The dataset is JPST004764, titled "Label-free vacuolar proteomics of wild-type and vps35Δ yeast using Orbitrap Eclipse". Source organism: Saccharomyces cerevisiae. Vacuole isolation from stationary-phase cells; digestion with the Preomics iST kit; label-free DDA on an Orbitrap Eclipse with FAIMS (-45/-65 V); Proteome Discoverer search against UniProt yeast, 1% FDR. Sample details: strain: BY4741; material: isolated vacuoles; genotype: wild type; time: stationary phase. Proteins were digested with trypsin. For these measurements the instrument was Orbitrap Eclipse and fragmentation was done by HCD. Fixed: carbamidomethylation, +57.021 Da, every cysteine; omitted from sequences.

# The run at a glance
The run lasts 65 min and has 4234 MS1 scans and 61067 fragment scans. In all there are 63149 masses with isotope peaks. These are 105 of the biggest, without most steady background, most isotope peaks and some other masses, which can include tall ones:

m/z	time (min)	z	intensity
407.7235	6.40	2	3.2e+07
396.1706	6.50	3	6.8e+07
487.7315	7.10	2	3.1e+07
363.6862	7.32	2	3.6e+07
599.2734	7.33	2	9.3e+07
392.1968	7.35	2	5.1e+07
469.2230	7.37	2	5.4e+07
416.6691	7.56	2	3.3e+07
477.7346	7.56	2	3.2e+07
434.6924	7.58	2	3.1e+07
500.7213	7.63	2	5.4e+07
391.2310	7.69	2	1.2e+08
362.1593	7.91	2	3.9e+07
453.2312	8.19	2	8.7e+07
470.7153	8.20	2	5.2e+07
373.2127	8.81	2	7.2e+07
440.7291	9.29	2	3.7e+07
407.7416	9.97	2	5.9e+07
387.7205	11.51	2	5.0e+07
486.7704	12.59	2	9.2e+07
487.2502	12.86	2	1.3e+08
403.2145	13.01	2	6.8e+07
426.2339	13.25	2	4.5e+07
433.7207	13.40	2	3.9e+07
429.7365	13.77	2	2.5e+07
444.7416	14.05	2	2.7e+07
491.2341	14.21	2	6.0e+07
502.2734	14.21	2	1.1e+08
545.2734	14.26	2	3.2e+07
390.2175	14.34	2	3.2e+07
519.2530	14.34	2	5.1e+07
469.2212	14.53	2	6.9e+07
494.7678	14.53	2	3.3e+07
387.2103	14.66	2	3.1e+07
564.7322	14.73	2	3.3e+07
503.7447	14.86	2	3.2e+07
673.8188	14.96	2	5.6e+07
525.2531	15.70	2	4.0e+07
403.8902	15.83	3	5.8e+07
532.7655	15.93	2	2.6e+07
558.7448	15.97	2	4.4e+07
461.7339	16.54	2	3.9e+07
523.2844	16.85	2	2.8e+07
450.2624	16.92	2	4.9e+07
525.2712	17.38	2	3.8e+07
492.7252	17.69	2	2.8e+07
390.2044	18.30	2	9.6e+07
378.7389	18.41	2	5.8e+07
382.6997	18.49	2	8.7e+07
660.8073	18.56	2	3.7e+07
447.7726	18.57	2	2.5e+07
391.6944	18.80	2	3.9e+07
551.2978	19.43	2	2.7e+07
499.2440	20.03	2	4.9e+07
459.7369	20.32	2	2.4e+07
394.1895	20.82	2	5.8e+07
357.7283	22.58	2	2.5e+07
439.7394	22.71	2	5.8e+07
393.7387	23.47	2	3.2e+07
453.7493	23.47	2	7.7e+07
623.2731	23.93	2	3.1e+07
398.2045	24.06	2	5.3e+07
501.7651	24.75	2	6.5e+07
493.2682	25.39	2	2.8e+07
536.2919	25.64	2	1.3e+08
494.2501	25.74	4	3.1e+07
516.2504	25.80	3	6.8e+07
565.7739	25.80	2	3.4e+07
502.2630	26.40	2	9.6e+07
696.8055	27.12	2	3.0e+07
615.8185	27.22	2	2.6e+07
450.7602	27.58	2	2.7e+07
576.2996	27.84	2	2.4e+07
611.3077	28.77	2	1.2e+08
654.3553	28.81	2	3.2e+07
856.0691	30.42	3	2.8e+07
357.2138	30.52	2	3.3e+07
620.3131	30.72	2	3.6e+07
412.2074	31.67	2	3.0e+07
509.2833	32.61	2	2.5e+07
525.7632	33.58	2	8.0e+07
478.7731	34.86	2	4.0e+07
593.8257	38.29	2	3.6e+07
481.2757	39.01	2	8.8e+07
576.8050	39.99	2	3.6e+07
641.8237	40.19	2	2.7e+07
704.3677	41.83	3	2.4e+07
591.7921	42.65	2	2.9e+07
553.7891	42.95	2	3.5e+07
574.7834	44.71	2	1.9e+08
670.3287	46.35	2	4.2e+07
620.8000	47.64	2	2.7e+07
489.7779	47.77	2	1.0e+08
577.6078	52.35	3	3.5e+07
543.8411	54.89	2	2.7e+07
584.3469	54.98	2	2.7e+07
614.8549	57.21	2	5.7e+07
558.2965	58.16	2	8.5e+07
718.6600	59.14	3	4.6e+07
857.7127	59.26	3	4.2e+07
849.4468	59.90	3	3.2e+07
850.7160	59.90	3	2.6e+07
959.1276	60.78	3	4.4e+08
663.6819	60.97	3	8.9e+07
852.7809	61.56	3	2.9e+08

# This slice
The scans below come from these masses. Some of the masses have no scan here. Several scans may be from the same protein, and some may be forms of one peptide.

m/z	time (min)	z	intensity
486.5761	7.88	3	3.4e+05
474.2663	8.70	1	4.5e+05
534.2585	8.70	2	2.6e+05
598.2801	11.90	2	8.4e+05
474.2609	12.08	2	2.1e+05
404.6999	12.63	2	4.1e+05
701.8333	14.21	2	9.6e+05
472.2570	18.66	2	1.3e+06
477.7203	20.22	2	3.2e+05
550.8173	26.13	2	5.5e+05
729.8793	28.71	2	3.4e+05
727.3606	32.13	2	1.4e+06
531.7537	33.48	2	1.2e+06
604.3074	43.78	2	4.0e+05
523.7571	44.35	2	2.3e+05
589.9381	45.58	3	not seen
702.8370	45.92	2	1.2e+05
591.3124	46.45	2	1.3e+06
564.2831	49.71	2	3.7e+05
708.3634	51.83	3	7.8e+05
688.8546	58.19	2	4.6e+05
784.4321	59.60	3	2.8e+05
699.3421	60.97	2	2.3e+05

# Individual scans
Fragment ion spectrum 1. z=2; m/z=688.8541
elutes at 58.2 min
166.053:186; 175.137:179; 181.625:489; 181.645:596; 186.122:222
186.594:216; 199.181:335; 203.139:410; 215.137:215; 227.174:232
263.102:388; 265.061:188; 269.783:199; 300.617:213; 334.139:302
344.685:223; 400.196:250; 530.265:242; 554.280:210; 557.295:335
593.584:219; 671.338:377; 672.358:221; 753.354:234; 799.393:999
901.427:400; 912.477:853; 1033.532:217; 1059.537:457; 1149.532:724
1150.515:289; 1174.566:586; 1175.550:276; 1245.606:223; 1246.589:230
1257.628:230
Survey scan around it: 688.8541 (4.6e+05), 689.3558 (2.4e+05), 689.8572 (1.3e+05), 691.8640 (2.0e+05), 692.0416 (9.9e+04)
Peptide call: KADEINQIFDAI
Confidence: 0.99
Fragment annotation: 799.39 [b7], 912.48 [b8], 1174.57 [b10], 1059.54 [b9], 203.14 [y2], 671.34 [b6], 557.30 [b5], 334.14 [int. FDA], 400.20 [b7++], 1245.61 [b11]

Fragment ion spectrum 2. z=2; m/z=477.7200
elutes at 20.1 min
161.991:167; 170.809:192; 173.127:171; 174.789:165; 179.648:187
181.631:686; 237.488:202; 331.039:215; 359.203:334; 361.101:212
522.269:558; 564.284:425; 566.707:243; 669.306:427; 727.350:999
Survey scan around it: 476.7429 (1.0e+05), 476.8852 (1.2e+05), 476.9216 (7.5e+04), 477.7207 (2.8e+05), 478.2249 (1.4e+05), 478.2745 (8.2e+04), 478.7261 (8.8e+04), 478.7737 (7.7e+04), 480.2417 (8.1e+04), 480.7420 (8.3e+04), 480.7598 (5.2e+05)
Peptide call: DGLM[Oxidation]YPSR
Confidence: 0.90
Fragment annotation: 522.27 [y4], 669.31 [y5], 359.20 [y3]

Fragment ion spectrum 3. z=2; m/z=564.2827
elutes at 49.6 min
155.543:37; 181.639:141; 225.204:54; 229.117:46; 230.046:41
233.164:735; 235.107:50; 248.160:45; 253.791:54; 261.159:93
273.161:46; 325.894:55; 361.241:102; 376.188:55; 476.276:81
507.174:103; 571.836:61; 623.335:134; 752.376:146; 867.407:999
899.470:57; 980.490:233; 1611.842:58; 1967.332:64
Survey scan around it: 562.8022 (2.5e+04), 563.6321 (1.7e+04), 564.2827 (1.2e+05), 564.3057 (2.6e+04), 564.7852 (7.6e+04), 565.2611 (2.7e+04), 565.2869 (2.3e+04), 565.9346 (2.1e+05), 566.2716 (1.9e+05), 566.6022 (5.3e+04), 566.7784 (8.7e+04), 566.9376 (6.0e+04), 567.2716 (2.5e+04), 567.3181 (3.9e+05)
Peptide call: FLDEFDLTK
Confidence: 0.99
Fragment annotation: 867.41 [y7], 233.16 [a2], 980.49 [y8], 752.38 [y6], 623.34 [y5], 507.17 [int. DEFD], 361.24 [y3], 261.16 [b2], 476.28 [y4], 376.19 [b3], 229.12 [int. LD], 248.16 [y2]

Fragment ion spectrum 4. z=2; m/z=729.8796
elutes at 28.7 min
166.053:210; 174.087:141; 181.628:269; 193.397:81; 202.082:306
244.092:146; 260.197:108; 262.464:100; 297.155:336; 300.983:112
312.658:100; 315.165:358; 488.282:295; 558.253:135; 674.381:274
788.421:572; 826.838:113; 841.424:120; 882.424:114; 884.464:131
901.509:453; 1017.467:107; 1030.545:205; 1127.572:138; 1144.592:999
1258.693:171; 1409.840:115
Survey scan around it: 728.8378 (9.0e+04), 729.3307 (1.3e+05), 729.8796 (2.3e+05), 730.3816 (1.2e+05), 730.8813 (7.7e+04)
Peptide call: NSINEINSVNNLK
Confidence: 0.99
Fragment annotation: 1144.59 [y10], 788.42 [y7], 901.51 [y8], 315.17 [b3], 297.16 [b3-H2O], 202.08 [b2], 488.28 [y4], 674.38 [y6], 1030.55 [y9], 244.09 [int. NE], 174.09 [a2], 1127.57 [y10-NH3], 558.25 [b5], 260.20 [y2]

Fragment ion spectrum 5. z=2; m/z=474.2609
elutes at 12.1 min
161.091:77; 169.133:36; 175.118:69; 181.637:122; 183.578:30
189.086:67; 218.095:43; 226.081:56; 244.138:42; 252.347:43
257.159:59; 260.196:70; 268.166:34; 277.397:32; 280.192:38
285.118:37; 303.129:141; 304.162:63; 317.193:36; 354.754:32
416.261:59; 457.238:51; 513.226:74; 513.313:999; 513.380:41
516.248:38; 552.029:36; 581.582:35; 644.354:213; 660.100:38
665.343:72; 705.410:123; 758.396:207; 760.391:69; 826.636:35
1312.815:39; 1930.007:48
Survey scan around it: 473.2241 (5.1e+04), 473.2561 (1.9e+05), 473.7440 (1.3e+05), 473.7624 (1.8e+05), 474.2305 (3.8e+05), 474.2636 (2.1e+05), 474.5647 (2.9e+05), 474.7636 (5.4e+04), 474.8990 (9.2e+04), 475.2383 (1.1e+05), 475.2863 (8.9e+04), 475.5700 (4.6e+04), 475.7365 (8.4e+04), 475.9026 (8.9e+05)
Peptide call: no peptide assigned

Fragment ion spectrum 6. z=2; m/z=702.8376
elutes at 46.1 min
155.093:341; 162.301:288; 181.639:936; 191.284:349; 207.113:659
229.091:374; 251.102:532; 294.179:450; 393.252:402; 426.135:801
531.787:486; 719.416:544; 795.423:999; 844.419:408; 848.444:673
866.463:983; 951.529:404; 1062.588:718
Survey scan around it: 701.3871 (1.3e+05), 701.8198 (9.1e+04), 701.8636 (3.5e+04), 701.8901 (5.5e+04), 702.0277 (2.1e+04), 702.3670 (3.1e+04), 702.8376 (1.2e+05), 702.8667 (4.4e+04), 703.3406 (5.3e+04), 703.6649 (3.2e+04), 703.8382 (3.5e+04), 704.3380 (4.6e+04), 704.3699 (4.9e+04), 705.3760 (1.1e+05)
Peptide call: DYM[Oxidation]LASESVVFK
Confidence: 0.90
Fragment annotation: 795.42 [y7], 866.46 [y8], 426.14 [b3], 1062.59 [y10-CH4SO], 848.44 [y8-H2O], 251.10 [a2], 294.18 [y2], 393.25 [y3]

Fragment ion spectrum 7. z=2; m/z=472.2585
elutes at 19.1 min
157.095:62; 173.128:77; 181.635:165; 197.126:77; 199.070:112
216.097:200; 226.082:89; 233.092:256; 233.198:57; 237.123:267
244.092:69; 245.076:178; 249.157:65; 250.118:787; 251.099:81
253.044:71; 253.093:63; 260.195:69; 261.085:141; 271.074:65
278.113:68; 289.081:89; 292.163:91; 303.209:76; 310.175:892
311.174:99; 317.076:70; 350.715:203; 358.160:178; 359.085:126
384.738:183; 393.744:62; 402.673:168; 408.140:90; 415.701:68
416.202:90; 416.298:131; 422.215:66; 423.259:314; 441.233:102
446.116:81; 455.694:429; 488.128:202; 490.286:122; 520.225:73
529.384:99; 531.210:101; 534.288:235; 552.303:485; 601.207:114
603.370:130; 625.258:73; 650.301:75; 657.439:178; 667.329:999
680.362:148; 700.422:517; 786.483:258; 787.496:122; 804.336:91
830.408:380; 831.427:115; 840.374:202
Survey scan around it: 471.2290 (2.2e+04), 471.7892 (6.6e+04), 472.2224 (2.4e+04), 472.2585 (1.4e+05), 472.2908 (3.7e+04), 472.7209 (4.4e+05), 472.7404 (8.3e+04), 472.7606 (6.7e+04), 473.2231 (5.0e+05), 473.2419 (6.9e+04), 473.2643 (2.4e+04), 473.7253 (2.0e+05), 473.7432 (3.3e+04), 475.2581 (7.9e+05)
Peptide call: NEPLTEIK
Confidence: 0.70
Alternatives: something unlisted - 0.30
Fragment annotation: 700.42 [y6], 350.72 [y6++], 216.10 [a2], 603.37 [y5], 490.29 [y4], 226.08 [b2-H2O], 244.09 [b2], 260.20 [y2]

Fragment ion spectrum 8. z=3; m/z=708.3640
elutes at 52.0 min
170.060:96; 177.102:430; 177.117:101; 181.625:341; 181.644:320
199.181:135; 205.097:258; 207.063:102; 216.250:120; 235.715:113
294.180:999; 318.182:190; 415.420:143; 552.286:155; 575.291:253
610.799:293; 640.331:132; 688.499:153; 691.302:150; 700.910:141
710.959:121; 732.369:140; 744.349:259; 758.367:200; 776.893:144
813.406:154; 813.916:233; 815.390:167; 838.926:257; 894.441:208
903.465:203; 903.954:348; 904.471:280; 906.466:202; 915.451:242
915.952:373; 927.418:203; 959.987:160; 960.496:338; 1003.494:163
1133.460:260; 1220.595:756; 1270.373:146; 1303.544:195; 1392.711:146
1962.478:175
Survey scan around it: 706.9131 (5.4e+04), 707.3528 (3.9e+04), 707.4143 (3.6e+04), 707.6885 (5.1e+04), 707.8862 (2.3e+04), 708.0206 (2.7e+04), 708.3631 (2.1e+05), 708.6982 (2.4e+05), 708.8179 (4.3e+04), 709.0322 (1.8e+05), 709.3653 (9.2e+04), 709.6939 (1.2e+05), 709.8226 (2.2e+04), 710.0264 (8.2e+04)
Peptide call: GFLENTLKPYDLHSVDFK
Confidence: 0.90
Fragment annotation: 294.18 [y2], 1220.60 [y10], 177.10 [a2], 915.95 [b16++ M+1], 960.50 [y8], 610.80 [y10++], 205.10 [b2], 838.93 [y14++], 915.45 [b16++], 894.44 [y15-H2O++], 903.47 [y15++], 906.47 [b16-H2O++], 758.37 [b7-NH3], 318.18 [b3], 959.99 [y16++], 732.37 [y6], 640.33 [y16+++]

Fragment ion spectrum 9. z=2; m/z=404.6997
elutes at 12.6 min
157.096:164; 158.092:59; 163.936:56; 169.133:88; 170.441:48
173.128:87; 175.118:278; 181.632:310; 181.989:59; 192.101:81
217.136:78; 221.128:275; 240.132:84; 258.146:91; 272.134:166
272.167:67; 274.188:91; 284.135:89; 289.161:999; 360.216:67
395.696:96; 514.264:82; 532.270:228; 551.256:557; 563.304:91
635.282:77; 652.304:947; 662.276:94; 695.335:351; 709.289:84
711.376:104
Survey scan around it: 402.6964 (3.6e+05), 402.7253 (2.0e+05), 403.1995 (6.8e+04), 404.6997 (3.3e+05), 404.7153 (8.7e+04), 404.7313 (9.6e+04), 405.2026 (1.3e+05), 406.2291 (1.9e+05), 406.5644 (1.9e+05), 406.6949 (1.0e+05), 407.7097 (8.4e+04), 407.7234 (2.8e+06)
Peptide call: GVTFDNR
Confidence: 0.95
Fragment annotation: 289.16 [y2], 652.30 [y5], 551.26 [y4], 175.12 [y1], 272.13 [y2-NH3], 157.10 [b2], 395.70 [parent-H2O++], 258.15 [b3], 240.13 [b3-H2O], 635.28 [y5-NH3], 158.09 [y1-NH3]

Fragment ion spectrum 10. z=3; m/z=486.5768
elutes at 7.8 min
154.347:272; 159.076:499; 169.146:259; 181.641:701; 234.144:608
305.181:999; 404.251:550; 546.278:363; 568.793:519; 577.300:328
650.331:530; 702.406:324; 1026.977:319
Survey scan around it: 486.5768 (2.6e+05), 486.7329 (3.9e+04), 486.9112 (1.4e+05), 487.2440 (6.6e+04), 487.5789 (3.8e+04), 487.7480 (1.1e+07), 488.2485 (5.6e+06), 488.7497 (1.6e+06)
Peptide call: ASM[Oxidation]ANHQANLVASK
Confidence: 0.90
Fragment annotation: 305.18 [y3], 234.14 [y2], 404.25 [y4], 650.33 [y12++], 159.08 [b2], 702.41 [y7]

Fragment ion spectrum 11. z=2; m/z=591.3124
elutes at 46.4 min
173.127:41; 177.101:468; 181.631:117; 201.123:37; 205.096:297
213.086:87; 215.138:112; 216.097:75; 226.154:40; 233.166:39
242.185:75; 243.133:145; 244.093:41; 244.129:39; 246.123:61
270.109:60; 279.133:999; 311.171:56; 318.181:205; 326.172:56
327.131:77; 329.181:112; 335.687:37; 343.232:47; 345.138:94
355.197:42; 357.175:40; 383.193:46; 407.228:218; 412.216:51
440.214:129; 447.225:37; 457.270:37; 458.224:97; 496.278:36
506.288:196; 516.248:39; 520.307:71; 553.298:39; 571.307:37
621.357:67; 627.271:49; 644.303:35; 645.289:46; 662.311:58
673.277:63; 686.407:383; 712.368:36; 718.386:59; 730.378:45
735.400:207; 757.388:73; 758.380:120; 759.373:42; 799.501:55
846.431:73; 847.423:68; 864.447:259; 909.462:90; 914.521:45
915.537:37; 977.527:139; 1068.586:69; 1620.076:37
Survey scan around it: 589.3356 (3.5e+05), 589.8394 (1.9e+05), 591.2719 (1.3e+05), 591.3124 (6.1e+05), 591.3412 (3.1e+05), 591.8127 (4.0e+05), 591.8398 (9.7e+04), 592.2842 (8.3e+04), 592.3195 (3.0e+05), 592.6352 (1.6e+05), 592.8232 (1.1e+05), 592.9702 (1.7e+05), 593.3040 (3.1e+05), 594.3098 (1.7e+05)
Against scan 8, the neutral mass is about 941.46 Da lighter. Shared peaks include scan 8's b2 and b3. Moved by the same mass: that scan's y10 to 279.13 (y2 here).
Peptide call: GFLENTLKPY
Confidence: 0.99
Fragment annotation: 279.13 [y2], 177.10 [a2], 205.10 [b2], 864.45 [y7], 407.23 [y3], 735.40 [y6], 318.18 [b3], 243.13 [int. LE], 977.53 [y8], 215.14 [int. TL], 329.18 [int. NTL], 458.22 [int. LENT], 345.14 [int. ENT], 327.13 [int. ENT-H2O], 242.19 [int. LK], 216.10 [int. NT], 846.43 [y7-H2O], 757.39 [b7-H2O], 520.31 [y4], 847.42 [y7-NH3], 621.36 [y5], 662.31 [b6], 311.17 [int. NTL-H2O], 343.23 [int. TLK], 645.29 [b6-NH3], 244.09 [int. EN], 357.18 [int. LEN], 226.15 [int. KP], 447.23 [b4], 644.30 [b6-H2O]

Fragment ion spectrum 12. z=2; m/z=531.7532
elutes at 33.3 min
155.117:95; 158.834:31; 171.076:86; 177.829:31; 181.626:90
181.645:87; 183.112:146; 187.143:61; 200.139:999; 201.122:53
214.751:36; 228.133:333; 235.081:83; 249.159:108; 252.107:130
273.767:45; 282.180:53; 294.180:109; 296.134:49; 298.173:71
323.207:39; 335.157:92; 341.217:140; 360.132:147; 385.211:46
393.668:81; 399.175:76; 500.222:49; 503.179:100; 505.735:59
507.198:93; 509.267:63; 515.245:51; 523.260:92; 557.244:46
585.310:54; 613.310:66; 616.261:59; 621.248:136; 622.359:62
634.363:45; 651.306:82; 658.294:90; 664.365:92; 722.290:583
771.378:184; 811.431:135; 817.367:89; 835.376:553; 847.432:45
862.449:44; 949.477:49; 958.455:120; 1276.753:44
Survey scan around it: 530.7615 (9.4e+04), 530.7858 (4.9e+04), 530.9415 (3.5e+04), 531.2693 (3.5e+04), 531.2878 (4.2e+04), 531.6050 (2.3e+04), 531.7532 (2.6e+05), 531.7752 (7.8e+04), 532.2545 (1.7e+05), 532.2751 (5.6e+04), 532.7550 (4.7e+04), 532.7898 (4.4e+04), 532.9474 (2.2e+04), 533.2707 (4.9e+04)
Peptide call: NLLTNFHGM[Oxidation]
Confidence: 0.99
Fragment annotation: 200.14 [a2], 722.29 [y6], 835.38 [y7], 228.13 [b2], 771.38 [y7-CH4SO], 360.13 [y3], 341.22 [b3], 621.25 [y5], 507.20 [y4], 658.29 [y6-CH4SO], 817.37 [y7-H2O], 399.18 [int. NFH], 296.13 [y3-CH4SO], 500.22 [int. TNFH], 557.24 [y5-CH4SO], 323.21 [b3-H2O]

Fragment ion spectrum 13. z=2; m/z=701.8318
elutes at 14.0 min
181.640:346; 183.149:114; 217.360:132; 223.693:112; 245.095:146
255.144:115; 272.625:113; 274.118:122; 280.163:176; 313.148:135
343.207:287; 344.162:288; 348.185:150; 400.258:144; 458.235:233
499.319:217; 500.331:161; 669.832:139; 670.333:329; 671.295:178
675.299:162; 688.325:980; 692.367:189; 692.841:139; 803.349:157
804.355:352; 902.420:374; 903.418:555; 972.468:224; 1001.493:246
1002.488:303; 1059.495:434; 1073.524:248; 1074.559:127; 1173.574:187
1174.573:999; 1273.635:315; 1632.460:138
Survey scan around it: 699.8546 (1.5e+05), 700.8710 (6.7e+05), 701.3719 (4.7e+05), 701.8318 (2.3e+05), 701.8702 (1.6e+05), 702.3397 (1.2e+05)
Peptide call: M[Oxidation]PVSNGIPNESNK
Confidence: 0.90
Fragment annotation: 688.33 [y6], 1059.50 [y10], 344.16 [b3], 972.47 [y9], 671.30 [y6-NH3], 280.16 [b3-CH4SO], 348.19 [y3], 245.10 [b2], 669.83 [parent-CH4SO++]

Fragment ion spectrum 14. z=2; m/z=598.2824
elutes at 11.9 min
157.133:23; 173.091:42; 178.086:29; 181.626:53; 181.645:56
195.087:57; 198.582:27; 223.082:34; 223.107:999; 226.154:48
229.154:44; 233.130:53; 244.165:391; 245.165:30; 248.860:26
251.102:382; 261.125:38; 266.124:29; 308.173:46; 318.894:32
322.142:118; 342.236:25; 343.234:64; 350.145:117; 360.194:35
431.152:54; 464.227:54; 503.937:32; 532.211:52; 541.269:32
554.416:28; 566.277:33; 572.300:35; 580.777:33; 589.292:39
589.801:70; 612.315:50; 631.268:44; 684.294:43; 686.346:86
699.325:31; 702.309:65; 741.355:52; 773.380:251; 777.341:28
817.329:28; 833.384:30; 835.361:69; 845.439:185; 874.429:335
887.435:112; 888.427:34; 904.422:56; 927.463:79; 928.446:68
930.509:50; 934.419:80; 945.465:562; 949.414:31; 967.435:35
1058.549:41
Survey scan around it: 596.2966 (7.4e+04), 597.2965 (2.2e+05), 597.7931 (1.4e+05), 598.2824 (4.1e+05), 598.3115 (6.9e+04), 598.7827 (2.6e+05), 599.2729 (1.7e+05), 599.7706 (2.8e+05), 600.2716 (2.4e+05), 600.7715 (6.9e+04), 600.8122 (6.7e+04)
Peptide call: SYATSNNDVPK
Confidence: 0.99
Fragment annotation: 223.11 [a2], 945.47 [y9], 244.17 [y2], 251.10 [b2], 874.43 [y8], 773.38 [y7], 322.14 [b3], 686.35 [y6], 927.46 [y9-H2O], 928.45 [y9-NH3], 343.23 [y3], 431.15 [int. SNND], 464.23 [y9-H2O++], 226.15 [y2-H2O], 173.09 [int. AT], 572.30 [y5]

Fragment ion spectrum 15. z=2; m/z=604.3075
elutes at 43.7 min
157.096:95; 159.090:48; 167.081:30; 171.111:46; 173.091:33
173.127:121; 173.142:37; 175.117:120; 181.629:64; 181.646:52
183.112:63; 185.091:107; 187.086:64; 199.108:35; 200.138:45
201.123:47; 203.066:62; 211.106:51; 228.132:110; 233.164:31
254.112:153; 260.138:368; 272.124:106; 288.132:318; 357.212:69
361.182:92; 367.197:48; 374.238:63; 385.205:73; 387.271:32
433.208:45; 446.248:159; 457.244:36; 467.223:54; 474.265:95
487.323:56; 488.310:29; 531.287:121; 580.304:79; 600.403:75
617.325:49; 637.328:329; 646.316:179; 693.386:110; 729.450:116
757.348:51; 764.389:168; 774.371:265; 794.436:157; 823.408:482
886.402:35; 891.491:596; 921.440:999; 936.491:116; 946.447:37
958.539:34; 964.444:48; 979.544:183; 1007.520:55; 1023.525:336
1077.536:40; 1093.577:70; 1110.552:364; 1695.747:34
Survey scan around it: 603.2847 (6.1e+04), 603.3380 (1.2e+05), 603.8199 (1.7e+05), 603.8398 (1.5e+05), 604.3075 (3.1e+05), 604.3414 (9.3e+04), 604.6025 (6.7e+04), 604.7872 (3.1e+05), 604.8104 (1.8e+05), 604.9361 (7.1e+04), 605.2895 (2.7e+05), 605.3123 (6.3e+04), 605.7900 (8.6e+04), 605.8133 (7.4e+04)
Peptide call: PSSLWYIGER
Confidence: 0.99
Fragment annotation: 823.41 [y6], 1110.55 [y9], 1023.53 [y8], 637.33 [y5], 254.11 [b3-H2O], 175.12 [y1], 936.49 [y7], 185.09 [b2], 272.12 [b3], 157.10 [a2], 474.27 [y4], 361.18 [y3], 385.21 [b4], 357.21 [a4], 159.09 [imm(W)], 367.20 [b4-H2O], 457.24 [y4-NH3], 167.08 [b2-H2O]

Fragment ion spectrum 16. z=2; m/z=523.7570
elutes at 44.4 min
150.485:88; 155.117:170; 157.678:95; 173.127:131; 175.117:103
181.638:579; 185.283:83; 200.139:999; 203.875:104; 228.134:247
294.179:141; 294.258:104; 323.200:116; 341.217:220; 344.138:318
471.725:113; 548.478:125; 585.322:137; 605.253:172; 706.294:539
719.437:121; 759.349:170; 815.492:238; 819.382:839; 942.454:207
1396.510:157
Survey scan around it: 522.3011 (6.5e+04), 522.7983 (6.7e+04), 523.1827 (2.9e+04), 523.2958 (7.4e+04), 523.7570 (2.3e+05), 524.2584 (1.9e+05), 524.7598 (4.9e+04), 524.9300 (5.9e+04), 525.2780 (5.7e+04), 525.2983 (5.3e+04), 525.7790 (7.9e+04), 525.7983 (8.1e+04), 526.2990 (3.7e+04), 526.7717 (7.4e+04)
Relative to scan 12, the neutral mass is about 15.99 Da lighter. The peaks in common include scan 12's b2 and b3. Moved by the same mass: scan 12's y3 to 344.14, y5 to 605.25, y6 to 706.29, y7 to 819.38.
Peptide call: NLLTNFHGM
Confidence: 0.99
Fragment annotation: 200.14 [a2], 819.38 [y7], 706.29 [y6], 344.14 [y3], 228.13 [b2], 341.22 [b3], 605.25 [y5]

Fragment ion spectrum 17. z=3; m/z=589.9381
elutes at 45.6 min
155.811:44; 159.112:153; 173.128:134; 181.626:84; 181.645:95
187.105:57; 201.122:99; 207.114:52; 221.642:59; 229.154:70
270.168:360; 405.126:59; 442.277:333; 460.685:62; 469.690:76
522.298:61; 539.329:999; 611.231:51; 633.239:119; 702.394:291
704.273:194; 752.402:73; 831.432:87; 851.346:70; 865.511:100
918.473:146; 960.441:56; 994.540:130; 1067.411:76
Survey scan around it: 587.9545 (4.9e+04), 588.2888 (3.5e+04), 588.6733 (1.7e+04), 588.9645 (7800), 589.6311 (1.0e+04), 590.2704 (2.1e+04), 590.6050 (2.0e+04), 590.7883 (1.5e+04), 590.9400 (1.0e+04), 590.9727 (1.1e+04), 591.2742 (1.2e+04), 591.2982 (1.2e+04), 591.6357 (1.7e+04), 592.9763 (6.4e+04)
Peptide call: no peptide assigned

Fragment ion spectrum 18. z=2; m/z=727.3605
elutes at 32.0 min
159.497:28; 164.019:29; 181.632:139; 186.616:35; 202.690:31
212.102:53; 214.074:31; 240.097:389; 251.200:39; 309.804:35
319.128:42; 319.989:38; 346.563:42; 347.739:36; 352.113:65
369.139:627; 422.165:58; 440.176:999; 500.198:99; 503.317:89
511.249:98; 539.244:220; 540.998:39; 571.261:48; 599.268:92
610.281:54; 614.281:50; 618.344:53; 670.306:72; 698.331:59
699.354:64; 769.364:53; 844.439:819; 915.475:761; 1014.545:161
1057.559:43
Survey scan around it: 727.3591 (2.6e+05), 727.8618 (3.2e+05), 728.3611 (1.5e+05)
Peptide call: none found

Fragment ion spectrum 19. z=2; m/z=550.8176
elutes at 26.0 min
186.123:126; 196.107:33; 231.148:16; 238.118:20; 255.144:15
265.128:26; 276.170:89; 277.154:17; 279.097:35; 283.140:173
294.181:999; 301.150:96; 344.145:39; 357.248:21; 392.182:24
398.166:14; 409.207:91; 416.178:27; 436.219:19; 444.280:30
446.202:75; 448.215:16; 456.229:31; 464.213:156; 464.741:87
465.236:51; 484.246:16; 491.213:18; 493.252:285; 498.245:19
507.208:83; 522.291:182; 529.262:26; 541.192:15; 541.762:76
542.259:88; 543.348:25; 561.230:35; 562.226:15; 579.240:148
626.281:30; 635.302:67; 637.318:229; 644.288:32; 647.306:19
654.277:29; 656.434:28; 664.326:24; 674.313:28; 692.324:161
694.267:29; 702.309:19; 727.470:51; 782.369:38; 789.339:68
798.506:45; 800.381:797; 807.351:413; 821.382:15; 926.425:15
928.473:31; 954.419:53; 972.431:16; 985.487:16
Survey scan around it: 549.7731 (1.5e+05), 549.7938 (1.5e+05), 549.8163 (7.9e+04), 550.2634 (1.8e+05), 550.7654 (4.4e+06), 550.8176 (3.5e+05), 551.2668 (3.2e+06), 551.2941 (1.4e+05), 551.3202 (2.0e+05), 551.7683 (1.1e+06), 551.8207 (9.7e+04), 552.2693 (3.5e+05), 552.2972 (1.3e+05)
Peptide call: GSGTAAIVSPIK
Confidence: 0.85
Alternatives: something unlisted - 0.15
Fragment annotation: 727.47 [y7], 798.51 [y8], 444.28 [y4], 656.43 [y6], 543.35 [y5], 357.25 [y3]

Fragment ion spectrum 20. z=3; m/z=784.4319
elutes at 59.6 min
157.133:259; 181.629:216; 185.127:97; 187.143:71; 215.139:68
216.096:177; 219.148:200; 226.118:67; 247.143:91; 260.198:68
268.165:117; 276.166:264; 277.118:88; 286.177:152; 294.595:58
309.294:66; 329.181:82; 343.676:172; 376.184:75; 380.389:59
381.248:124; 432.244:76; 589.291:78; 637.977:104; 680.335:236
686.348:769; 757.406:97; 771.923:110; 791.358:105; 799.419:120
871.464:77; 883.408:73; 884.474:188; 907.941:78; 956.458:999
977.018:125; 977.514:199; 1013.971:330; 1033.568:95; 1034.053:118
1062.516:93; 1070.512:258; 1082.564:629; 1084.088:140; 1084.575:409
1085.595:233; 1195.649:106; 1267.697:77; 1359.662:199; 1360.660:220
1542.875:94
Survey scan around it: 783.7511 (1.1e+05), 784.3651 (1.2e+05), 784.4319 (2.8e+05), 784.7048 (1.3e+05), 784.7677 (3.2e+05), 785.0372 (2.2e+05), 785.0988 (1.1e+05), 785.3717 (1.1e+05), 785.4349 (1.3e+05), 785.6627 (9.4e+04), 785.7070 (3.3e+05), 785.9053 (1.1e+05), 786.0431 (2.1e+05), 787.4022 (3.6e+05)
Peptide call: AITLNAPQPHLLPWLPPTDTR
Confidence: 0.99
Fragment annotation: 686.35 [y6], 1082.56 [y9], 276.17 [y2], 157.13 [a2], 977.51 [y17++ M+1], 884.47 [y15++], 343.68 [y6++], 286.18 [b3], 1084.09 [y19++], 977.02 [y17++], 381.25 [b4-H2O], 799.42 [y7], 268.17 [b3-H2O], 771.92 [y13++], 1195.65 [y10], 185.13 [b2], 1033.57 [y18++], 329.18 [int. TLN], 589.29 [y5]

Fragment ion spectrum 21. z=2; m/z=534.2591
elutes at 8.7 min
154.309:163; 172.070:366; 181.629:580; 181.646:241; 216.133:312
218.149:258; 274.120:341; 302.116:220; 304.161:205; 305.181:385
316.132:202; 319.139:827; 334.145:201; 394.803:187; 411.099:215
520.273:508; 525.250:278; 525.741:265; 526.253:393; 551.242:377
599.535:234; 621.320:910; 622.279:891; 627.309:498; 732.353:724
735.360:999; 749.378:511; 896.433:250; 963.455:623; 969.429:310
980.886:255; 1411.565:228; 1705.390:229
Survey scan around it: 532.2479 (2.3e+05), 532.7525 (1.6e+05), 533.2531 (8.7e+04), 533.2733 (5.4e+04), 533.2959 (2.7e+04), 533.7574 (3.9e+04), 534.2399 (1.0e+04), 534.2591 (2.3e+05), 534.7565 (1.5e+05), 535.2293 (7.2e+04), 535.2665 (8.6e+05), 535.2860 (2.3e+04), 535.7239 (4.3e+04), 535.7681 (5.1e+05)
Peptide call: NGFQTGSASKA
Confidence: 0.99
Fragment annotation: 621.32 [y7], 319.14 [b3], 732.35 [y8-NH3], 749.38 [y8], 520.27 [y6], 305.18 [y3], 172.07 [b2], 216.13 [int. SK], 525.25 [parent-H2O++], 525.74 [parent-NH3++], 218.15 [y2], 896.43 [y9], 302.12 [b3-NH3]

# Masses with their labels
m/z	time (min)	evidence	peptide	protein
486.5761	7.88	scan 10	ASM[Oxidation]ANHQANLVASK	RAV2
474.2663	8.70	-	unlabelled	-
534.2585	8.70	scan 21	NGFQTGSASKA	RPL37A
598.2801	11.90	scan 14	SYATSNNDVPK	SLM4
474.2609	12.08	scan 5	unlabelled	-
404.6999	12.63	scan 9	GVTFDNR	RAV2
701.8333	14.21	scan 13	M[Oxidation]PVSNGIPNESNK	RAV2
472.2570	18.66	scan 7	NEPLTEIK (uncertain)	RPP0, if the peptide is right
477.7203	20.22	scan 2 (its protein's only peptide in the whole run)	DGLM[Oxidation]YPSR	ALG7 (rests on one peptide)
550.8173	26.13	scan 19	GSGTAAIVSPIK	BAT2
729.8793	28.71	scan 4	NSINEINSVNNLK	SLM4
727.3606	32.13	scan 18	unlabelled	-
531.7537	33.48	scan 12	NLLTNFHGM[Oxidation]	RPS1B (or a close relative)
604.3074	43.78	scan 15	PSSLWYIGER	MNS1
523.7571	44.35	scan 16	NLLTNFHGM	RPS1B (or a close relative)
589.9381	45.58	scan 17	unlabelled	-
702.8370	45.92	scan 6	DYM[Oxidation]LASESVVFK	ADE4
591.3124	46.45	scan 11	GFLENTLKPY	SLM4
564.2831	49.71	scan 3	FLDEFDLTK	MNS1
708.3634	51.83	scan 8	GFLENTLKPYDLHSVDFK	SLM4
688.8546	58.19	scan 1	KADEINQIFDAI	APE2
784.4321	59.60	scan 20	AITLNAPQPHLLPWLPPTDTR	OSH2
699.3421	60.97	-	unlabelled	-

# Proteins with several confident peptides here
- Scans 3 and 15: 2 peptides of Endoplasmic reticulum mannosyl-oligosaccharide 1,2-alpha-mannosidase (MNS1, P32906). These scans cover residues 314-323 and 512-520 of its 549 residues.
- Scans 4, 8, 11 and 14: 4 peptides of Protein SLM4 (SLM4, P38247). These scans cover residues 11-28 and 47-70 of its 162 residues.
- Scans 9, 10 and 13: 3 peptides of Regulator of V-ATPase in vacuolar membrane protein 2 (RAV2, Q03956). These scans cover residues 61-73, 297-303 and 332-345 of its 351 residues.